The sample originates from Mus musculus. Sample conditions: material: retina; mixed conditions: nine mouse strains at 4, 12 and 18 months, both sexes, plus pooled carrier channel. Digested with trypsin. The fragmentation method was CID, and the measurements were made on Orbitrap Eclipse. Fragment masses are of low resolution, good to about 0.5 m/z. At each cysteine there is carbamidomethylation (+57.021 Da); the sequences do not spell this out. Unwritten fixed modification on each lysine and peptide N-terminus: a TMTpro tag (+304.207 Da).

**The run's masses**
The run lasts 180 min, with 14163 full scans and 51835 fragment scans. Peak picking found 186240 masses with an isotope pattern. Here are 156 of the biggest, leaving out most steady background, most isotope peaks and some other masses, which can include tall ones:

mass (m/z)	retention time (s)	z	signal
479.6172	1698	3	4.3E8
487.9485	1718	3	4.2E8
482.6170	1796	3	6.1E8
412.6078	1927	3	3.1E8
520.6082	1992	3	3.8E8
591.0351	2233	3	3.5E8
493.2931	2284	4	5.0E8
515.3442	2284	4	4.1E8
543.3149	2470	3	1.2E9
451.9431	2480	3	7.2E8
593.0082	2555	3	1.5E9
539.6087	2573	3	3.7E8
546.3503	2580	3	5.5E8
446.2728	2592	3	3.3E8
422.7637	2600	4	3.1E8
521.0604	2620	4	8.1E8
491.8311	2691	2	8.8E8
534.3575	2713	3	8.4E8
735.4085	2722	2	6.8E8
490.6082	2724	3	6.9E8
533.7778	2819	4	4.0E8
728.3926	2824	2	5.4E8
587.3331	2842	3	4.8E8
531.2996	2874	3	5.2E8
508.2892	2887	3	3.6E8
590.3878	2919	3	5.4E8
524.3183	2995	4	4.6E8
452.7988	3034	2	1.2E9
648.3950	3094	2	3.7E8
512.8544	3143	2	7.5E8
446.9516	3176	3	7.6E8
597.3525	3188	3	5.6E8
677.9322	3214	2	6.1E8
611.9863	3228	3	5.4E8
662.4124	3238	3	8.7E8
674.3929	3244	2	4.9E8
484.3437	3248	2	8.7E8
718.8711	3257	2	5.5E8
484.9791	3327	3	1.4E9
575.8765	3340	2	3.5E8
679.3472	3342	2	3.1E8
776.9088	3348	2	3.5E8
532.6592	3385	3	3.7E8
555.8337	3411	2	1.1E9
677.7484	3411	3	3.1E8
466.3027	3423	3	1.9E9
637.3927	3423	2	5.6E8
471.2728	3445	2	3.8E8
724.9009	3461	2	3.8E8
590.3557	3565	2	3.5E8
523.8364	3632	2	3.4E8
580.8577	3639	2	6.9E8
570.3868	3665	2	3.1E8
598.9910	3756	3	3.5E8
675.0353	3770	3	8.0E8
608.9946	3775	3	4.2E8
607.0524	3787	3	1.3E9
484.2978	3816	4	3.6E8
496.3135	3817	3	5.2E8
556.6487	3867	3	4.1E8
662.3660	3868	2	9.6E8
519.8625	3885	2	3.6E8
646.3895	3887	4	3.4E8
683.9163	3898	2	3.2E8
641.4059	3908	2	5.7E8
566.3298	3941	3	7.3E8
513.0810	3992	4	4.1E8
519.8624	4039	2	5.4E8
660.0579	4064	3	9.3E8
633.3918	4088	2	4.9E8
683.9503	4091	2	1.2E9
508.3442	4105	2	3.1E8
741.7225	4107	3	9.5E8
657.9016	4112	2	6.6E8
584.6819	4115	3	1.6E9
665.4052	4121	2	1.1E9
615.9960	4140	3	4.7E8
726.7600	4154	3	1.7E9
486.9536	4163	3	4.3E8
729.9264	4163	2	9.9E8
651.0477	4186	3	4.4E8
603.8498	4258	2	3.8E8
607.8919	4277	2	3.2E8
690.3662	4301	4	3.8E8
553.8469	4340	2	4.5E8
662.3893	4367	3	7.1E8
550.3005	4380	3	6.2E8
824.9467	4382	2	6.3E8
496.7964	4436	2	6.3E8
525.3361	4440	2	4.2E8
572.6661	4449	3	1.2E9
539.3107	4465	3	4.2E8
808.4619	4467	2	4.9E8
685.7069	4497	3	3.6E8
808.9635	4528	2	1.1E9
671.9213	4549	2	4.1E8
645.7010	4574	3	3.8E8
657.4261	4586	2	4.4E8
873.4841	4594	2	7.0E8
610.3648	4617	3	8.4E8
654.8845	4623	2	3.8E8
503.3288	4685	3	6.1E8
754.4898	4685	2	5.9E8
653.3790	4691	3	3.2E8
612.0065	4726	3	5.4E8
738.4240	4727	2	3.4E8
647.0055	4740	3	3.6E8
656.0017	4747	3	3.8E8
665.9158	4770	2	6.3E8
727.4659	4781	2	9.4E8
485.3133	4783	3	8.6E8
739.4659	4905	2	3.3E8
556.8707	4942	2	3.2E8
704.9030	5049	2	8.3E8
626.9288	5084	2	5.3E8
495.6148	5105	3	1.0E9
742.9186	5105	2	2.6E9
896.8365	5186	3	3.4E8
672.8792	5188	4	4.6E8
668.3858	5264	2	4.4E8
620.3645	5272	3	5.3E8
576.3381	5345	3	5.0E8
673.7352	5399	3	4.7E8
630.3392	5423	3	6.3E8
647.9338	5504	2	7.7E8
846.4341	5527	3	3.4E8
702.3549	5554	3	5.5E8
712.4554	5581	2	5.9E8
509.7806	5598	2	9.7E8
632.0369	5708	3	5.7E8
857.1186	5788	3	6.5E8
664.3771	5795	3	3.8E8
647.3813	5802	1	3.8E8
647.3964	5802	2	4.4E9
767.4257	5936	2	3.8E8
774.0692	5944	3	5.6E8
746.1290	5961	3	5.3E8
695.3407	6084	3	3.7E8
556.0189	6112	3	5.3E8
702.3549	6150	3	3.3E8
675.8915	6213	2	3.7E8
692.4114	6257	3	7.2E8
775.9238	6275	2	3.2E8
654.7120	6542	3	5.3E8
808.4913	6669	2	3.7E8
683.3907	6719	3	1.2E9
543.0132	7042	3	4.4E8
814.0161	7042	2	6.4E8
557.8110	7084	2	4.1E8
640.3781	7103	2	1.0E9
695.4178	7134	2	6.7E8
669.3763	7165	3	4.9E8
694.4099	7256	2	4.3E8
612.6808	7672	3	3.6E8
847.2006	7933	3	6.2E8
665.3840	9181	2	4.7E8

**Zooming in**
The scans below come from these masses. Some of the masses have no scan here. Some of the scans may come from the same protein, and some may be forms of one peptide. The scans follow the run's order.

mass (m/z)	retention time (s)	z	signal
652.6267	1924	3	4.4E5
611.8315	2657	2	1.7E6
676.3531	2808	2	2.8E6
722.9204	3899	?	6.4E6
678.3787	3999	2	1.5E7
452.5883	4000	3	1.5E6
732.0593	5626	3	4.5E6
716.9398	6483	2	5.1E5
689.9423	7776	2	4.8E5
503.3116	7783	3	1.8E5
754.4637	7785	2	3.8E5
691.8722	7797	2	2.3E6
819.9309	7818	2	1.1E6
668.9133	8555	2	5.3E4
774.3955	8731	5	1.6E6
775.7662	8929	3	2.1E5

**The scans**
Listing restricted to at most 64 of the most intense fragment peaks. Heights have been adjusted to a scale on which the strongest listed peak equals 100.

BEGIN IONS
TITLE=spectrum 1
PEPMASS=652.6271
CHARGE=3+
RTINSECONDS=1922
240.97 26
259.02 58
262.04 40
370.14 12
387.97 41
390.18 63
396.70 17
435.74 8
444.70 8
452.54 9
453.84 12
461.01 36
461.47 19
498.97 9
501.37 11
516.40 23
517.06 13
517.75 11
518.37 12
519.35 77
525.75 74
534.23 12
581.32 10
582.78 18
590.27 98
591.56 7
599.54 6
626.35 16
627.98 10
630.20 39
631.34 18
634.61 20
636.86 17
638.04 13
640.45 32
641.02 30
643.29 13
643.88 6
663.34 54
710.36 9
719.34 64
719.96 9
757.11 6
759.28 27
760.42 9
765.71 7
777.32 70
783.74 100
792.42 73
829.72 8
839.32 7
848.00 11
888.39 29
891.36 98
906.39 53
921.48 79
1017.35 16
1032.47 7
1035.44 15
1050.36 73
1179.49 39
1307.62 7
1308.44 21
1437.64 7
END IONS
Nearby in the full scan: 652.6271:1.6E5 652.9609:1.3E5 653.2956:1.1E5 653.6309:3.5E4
Fragment matches: 262.04: y2 | 390.18: y3 | 519.35: y4 | 777.32: y6 | 906.39: y7 | 453.84: y7^2 | 1035.44: y8 | 518.37: y8^2 | 582.78: y9^2 | 534.23: b3 | 663.34: b4 | 792.42: b5 | 396.70: b5^2 | 921.48: b6 | 1050.36: b7 | 525.75: b7^2 | 1179.49: b8 | 590.27: b8^2 | 1308.44: b9 | 1437.64: b10 | 719.34: b10^2 | 783.74: b11^2 | 848.00: b12^2 | 891.36: b13^2 | 759.28: y6-H2O | 888.39: y7-H2O | 444.70: y7-H2O^2 | 1017.35: y8-H2O | 1032.47: b7-H2O | 581.32: b8-H2O^2 | 710.36: b10-H2O^2 | 760.42: y6-H2O 13C
Match: AGTEEEEEEEEQSR
Match probability: 99%
From: Proteasome assembly chaperone 1 (Psmg1, Q9JK23)

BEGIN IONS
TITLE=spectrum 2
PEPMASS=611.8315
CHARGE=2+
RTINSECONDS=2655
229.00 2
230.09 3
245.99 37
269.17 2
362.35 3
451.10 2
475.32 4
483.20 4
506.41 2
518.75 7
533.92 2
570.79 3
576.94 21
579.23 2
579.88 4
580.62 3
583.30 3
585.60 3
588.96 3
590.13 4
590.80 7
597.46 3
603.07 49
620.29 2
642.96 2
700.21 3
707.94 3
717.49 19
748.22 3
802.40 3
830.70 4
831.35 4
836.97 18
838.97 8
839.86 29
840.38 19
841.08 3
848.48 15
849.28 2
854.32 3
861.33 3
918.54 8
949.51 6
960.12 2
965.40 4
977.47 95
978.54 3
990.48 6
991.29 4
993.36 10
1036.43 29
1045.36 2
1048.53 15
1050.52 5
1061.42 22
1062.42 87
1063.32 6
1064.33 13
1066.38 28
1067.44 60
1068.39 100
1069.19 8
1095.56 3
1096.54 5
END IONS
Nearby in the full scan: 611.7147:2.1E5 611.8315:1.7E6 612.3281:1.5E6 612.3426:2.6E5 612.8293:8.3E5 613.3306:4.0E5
Fragment matches: 245.99: y2 | 620.29: y5 | 748.22: y6 | 861.33: y7 | 362.35: b1 | 475.32: b2 | 717.49: b4 | 848.48: b5 | 977.47: b6 | 1048.53: b7 | 831.35: b5-NH3 | 949.51: a6 | 603.07: precursor-H2O^2 | 849.28: b5 13C | 978.54: b6 13C
Match: GLQNMEAR
Match probability: 99%
From: Stress-induced-phosphoprotein 1 (Stip1, Q60864)

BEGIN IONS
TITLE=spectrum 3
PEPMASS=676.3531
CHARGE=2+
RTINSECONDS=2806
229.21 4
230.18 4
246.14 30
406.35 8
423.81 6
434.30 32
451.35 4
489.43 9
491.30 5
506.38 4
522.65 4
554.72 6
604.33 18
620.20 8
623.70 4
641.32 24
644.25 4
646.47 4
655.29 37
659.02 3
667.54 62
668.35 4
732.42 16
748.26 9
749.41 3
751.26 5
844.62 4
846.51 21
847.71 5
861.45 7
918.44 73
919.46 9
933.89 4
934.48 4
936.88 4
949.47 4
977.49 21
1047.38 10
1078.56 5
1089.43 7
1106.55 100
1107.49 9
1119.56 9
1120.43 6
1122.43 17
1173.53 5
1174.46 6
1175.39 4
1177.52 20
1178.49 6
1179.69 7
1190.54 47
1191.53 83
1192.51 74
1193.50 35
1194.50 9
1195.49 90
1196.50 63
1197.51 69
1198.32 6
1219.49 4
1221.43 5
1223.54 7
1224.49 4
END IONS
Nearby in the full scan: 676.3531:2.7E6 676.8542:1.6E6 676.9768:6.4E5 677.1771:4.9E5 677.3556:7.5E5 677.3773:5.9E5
Compared with scan 2, this peptide measures about 129.04 Da heavier. The peaks in common include that scan's y2, y5, y6 and y7. Moved by the same mass: that scan's b1 to 491.30 (b2 here), b2 to 604.33 (b3 here), b4 to 846.51 (b5 here), b5 to 977.49 (b6 here), b6 to 1106.55 (b7 here).
Fragment matches: 246.14: y2 | 506.38: y4 | 620.20: y5 | 748.26: y6 | 861.45: y7 | 918.44: y8 | 434.30: b1 | 491.30: b2 | 604.33: b3 | 732.42: b4 | 846.51: b5 | 977.49: b6 | 1106.55: b7 | 1177.52: b8 | 229.21: y2-NH3 | 1089.43: b7-NH3 | 406.35: a1 | 949.47: a6 | 1078.56: a7 | 667.54: precursor-H2O^2 | 749.41: y6 13C | 919.46: y8 13C | 1107.49: b7 13C | 1178.49: b8 13C
Match: EGLQNMEAR
Match probability: 99%
From: Stress-induced-phosphoprotein 1 (Stip1, Q60864)

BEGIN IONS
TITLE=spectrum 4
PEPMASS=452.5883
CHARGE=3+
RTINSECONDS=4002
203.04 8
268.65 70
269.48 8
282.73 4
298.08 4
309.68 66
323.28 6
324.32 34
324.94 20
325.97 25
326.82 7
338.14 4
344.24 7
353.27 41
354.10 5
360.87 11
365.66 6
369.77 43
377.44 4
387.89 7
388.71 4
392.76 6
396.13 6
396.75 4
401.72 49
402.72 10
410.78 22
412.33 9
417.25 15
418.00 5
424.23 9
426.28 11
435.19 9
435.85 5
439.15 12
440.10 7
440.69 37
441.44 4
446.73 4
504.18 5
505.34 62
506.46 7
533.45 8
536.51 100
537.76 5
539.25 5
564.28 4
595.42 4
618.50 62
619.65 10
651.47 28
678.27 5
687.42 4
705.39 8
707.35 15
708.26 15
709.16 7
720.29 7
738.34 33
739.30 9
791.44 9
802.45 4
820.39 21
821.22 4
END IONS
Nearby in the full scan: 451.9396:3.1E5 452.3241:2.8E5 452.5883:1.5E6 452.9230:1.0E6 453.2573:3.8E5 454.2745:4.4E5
Fragment matches: 338.14: y2 | 439.15: y3 | 536.51: y4 | 268.65: y4^2 | 651.47: y5 | 738.34: y6 | 369.77: y6^2 | 426.28: y7^2 | 505.34: b2 | 618.50: b3 | 705.39: b4 | 353.27: b4^2 | 820.39: b5 | 410.78: b5^2 | 360.87: y6-H2O^2 | 417.25: y7-H2O^2 | 401.72: b5-H2O^2 | 506.46: b2 13C | 619.65: b3 13C | 739.30: y6 13C | 821.22: b5 13C
Match: SLLSDPTYR
Match probability: 99%
From: Stress-induced-phosphoprotein 1 (Stip1, Q60864)

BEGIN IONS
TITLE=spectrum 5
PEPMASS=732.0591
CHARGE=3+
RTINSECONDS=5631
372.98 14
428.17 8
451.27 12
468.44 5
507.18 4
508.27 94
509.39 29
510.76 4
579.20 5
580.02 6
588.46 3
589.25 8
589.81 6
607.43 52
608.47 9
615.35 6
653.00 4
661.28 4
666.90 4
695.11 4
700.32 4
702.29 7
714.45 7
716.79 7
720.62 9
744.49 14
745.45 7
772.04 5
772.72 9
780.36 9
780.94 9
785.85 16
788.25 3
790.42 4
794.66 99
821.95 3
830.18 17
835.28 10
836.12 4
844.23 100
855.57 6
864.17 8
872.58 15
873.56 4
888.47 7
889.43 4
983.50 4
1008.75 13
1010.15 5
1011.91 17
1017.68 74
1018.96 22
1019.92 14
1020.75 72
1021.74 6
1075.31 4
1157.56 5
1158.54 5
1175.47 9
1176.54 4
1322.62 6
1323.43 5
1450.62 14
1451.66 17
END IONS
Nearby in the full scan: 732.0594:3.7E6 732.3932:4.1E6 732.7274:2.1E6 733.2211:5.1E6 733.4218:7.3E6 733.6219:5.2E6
Fragment matches: 451.27: y1 | 508.27: y2 | 607.43: y3 | 744.49: y4 | 372.98: y4^2 | 790.42: y11^2 | 864.17: y12^2 | 468.44: b1 | 615.35: b2 | 702.29: b3 | 888.47: b4 | 1017.68: b5 | 1175.47: b7 | 588.46: b7^2 | 1322.62: b8 | 1450.62: b9 | 794.66: b10^2 | 844.23: b11^2 | 1157.56: b7-H2O | 653.00: b8-H2O^2 | 785.85: b10-NH3^2 or b10-H2O^2 | 835.28: b11-H2O^2 or b11-NH3^2 | 872.58: y5 or b12^2 | 509.39: y2 13C | 608.47: y3 13C | 745.45: y4 13C | 889.43: b4 13C | 1176.54: b7 13C | 1323.43: b8 13C
Match: YFSWEGTFQHVGK
Match probability: 99%
From: Elongation factor 1-gamma (Eef1g, Q9D8N0)

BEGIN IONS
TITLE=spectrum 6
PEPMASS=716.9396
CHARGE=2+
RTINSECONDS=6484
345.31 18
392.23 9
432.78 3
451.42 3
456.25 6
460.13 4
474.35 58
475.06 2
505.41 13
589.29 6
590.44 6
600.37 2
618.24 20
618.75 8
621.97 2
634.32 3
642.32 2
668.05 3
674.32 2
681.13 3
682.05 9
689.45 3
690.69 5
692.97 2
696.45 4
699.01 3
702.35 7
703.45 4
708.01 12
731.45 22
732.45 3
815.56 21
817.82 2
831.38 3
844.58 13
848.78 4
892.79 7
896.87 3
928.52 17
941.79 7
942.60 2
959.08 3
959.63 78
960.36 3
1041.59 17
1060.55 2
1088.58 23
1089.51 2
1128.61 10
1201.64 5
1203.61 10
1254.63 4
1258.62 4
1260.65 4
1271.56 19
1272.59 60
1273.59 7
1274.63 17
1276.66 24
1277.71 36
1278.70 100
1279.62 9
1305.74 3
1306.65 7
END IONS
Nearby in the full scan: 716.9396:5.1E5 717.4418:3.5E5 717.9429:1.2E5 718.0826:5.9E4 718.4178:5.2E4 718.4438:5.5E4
Fragment matches: 345.31: y3 | 474.35: y4 | 589.29: y5 | 702.35: y6 | 815.56: y7 | 928.52: y8 | 1041.59: y9 | 392.23: b1 | 505.41: b2 | 618.24: b3 | 731.45: b4 | 844.58: b5 | 959.63: b6 | 1088.58: b7 | 1201.64: b8 | 1258.62: b9 | 600.37: b3-H2O | 708.01: precursor-H2O^2 | 732.45: b4 13C | 1089.51: b7 13C
Match: SLIIIDELGR
Match probability: 95%
From: DNA mismatch repair protein Msh2 (Msh2, P43247) (or a close relative)

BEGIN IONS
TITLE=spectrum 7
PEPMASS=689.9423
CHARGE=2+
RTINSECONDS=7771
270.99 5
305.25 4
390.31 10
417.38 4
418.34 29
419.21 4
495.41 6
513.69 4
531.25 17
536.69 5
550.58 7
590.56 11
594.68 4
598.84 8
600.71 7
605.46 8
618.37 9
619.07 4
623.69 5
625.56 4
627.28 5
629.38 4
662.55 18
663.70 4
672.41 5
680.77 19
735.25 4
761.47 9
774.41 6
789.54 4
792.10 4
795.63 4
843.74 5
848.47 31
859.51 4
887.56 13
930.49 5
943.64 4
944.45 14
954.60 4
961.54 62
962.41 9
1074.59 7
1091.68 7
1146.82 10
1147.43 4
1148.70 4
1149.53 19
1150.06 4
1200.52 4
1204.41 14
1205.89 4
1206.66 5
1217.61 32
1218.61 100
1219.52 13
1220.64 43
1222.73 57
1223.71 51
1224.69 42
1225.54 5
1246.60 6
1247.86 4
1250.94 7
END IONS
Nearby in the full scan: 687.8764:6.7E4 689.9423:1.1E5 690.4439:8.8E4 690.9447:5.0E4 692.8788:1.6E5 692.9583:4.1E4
Fragment matches: 605.46: y5 | 662.55: y6 | 761.47: y7 | 848.47: y8 | 961.54: y9 | 418.34: b1 | 531.25: b2 | 618.37: b3 | 774.41: b5 | 887.56: b6 | 1091.68: b8 | 417.38: y3-H2O | 943.64: y9-H2O | 390.31: a1 | 590.56: a3 | 944.45: b7 or y9-NH3 | 680.77: precursor-H2O^2 | 419.21: b1 13C | 663.70: y6 13C | 962.41: y9 13C
Match: LLSVGLGFLR
Match probability: 99%
From: Protein LYRIC (Mtdh, Q80WJ7)

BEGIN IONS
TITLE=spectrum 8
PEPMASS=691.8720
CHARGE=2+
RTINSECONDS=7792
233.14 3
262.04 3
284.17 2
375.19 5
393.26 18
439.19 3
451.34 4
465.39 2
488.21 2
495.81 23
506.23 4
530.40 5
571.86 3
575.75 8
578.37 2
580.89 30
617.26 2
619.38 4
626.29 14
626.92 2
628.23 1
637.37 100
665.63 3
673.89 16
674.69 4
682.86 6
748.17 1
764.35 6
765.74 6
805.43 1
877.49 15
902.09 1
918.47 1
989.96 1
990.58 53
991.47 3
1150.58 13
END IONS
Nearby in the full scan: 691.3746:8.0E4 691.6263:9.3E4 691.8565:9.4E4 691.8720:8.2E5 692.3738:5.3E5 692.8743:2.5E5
Fragment matches: 233.14: y2 | 393.26: y3 | 506.23: y4 | 619.38: y5 | 805.43: y7 | 578.37: b2 | 764.35: b4 | 877.49: b5 | 990.58: b6 | 1150.58: b7 | 375.19: y3-H2O | 488.21: y4-H2O | 617.26: b3-H2O | 682.86: precursor-H2O^2 | 991.47: b6 13C
Match: CLGELICTL
Match probability: 99%
From: Triosephosphate isomerase (Tpi1, P17751)

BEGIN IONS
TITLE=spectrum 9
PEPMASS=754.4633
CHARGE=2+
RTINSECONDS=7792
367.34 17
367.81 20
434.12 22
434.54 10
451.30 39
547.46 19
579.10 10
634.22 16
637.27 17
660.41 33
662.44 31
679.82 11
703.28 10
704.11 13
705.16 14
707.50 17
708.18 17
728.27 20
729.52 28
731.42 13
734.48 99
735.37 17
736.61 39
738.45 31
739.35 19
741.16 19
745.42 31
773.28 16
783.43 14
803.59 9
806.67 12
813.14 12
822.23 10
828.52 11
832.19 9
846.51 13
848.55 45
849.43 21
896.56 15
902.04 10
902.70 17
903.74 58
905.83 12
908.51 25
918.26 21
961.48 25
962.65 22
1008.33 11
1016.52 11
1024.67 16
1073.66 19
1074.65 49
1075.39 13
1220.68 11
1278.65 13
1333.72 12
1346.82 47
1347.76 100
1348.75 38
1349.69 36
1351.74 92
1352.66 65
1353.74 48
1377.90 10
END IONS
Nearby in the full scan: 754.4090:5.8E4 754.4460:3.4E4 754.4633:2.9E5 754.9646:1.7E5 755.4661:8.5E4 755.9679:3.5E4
Compared with scan 7, the neutral mass is about 129.04 Da heavier. Shared peaks include that scan's y6, y8 and y9. Moved by the same mass: that scan's b1 to 547.46 (b2 here), b2 to 660.41 (b3 here), b5 to 903.74 (b6 here), b6 to 1016.52 (b7 here), b8 to 1220.68 (b9 here).
Fragment matches: 662.44: y6 | 848.55: y8 | 961.48: y9 | 1074.65: y10 | 434.12: b1 | 547.46: b2 | 660.41: b3 | 846.51: b5 | 903.74: b6 | 1016.52: b7 | 1073.66: b8 | 1220.68: b9 | 1333.72: b10 | 729.52: b4-H2O | 828.52: b5-H2O | 745.42: precursor-H2O^2 | 849.43: y8 13C
Match: ELLSVGLGFLR
Match probability: 99%
From: Protein LYRIC (Mtdh, Q80WJ7)

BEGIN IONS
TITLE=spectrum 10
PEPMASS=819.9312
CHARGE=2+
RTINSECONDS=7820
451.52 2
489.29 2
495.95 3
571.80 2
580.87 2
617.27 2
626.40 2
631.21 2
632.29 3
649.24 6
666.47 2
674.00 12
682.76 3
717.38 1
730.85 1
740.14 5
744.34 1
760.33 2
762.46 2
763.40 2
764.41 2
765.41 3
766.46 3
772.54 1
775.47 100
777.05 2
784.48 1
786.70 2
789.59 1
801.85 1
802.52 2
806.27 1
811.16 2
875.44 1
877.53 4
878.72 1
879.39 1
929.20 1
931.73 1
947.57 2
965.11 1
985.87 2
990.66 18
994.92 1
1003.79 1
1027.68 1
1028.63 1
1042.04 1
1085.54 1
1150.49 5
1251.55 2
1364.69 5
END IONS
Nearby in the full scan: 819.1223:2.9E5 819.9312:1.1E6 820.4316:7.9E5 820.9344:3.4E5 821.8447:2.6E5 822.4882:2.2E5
Compared with scan 8, the neutral mass is about 256.12 Da heavier. The peaks in common include scan 8's b4, b5, b6 and b7. Moved by the same mass: scan 8's y2 to 489.29 (y5 here), y3 to 649.24 (y6 here), y4 to 762.46 (y7 here).
Fragment matches: 489.29: y5 | 649.24: y6 | 762.46: y7 | 764.41: b4 | 877.53: b5 | 990.66: b6 | 1150.49: b7 | 1251.55: b8 | 1364.69: b9 | 632.29: y6-NH3 | 878.72: b5 13C
Match: CLGELICTLNAA
Match probability: 99%
From: Triosephosphate isomerase (Tpi1, P17751)

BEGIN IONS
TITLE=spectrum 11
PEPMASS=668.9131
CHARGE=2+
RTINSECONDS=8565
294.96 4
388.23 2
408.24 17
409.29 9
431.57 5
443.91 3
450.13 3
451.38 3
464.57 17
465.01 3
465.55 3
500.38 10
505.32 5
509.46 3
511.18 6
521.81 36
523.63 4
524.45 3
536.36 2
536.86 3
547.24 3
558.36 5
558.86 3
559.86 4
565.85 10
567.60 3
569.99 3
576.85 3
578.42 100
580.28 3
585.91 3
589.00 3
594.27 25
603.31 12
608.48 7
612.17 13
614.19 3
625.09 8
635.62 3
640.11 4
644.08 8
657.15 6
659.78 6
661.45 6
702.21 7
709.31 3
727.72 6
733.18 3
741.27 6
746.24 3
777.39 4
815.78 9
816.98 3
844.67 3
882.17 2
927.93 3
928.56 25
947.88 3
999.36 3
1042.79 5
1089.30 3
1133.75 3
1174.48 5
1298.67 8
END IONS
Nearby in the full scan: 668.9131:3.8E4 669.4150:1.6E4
Fragment matches: 815.78: b5 | 928.56: b6 | 1042.79: b7
Match: VANILINLY
Match probability: 98%
From: Complex I assembly factor ACAD9, mitochondrial (Acad9, Q8JZN5)

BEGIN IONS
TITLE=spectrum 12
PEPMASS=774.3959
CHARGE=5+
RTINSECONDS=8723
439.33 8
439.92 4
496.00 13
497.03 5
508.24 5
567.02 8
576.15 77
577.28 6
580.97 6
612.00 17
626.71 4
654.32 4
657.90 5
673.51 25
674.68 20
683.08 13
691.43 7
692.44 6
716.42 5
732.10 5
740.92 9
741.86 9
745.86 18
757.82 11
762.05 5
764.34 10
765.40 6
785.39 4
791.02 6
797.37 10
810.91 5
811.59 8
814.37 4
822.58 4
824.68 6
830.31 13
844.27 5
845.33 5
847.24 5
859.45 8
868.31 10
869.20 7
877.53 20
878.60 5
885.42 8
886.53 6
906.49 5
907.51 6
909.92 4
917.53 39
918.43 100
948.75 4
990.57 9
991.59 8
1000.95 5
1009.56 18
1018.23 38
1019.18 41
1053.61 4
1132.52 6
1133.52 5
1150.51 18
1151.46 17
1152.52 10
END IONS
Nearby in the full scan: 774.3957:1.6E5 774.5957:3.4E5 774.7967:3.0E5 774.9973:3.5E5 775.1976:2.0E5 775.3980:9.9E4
Compared with scan 10, this peptide measures about 2229.10 Da heavier. Recurring here: that scan's b4, b5 and b6.
Fragment matches: 508.24: y4 | 1053.61: y9 | 740.92: y13^2 | 1018.23: y19^2 | 764.34: b4 | 877.53: b5 | 990.57: b6 | 917.53: b14^2 | 859.45: b5-H2O | 576.15: y10^2 or b7^2 | 1150.51: y10 or b7 | 765.40: b4 13C | 878.60: b5 13C
Match: CLGELICTLNAANVPAGTEVVCAPPTAYIDFAR
Match probability: 90%
From: Triosephosphate isomerase (Tpi1, P17751)

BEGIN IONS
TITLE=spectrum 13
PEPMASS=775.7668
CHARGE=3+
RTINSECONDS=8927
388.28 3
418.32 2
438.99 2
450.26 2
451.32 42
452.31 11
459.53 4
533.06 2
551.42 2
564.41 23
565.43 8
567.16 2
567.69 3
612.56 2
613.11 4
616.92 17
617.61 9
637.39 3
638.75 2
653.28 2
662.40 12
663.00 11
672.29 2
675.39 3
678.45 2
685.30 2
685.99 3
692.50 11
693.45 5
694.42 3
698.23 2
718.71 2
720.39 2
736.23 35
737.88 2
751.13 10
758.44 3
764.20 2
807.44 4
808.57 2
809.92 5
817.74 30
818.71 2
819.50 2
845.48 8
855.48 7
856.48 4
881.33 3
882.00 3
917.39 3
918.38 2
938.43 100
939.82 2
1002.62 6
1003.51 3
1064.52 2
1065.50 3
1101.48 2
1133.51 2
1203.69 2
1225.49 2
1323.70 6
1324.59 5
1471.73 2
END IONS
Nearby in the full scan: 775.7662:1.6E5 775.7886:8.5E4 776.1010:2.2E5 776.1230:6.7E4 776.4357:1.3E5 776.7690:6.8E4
Fragment matches: 451.32: y1 | 564.41: y2 | 692.50: y3 | 855.48: y4 | 1002.62: y5 | 418.32: b1 | 917.39: b6 | 1064.52: b7 | 1323.70: b9 | 662.40: b9^2 | 736.23: b10^2 | 817.74: b11^2 | 938.43: b13^2 | 452.31: y1 13C | 565.43: y2 13C | 693.45: y3 13C | 856.48: y4 13C | 1003.51: y5 13C | 1324.59: b9 13C
Match: LSPTDVFCVFYQLK
Match probability: 99%
From: Proteasome assembly chaperone 1 (Psmg1, Q9JK23)

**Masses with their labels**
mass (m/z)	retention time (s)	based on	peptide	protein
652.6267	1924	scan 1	AGTEEEEEEEEQSR	Psmg1
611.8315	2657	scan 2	GLQNMEAR	Stip1
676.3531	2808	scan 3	EGLQNMEAR	Stip1
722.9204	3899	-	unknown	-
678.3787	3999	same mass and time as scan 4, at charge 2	SLLSDPTYR	Stip1
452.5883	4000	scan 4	SLLSDPTYR	Stip1
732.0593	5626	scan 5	YFSWEGTFQHVGK	Eef1g
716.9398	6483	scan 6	SLIIIDELGR	Msh2 (or a close relative)
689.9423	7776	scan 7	LLSVGLGFLR	Mtdh
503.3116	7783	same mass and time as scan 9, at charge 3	ELLSVGLGFLR	Mtdh
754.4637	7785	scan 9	ELLSVGLGFLR	Mtdh
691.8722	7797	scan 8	CLGELICTL	Tpi1
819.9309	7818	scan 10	CLGELICTLNAA	Tpi1
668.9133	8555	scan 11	VANILINLY	Acad9
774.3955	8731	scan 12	CLGELICTLNAANVPAGTEVVCAPPTAYIDFAR	Tpi1
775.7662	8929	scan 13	LSPTDVFCVFYQLK	Psmg1

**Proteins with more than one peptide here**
- Scans 1 and 13: 2 peptides of Proteasome assembly chaperone 1 (Psmg1, Q9JK23). These scans cover residues 16-29 and 115-128 of its 289 residues.
- Scans 2, 3 and 4: 3 peptides of Stress-induced-phosphoprotein 1 (Stip1, Q60864). These scans cover residues 110-118 and 145-153 of its 543 residues.
- Scans 7 and 9: 2 peptides of Protein LYRIC (Mtdh, Q80WJ7). These scans cover residues 23-33 of its 579 residues.
- Scans 8, 10 and 12: 3 peptides of Triosephosphate isomerase (Tpi1, P17751). These scans cover residues 21-53 of its 249 residues.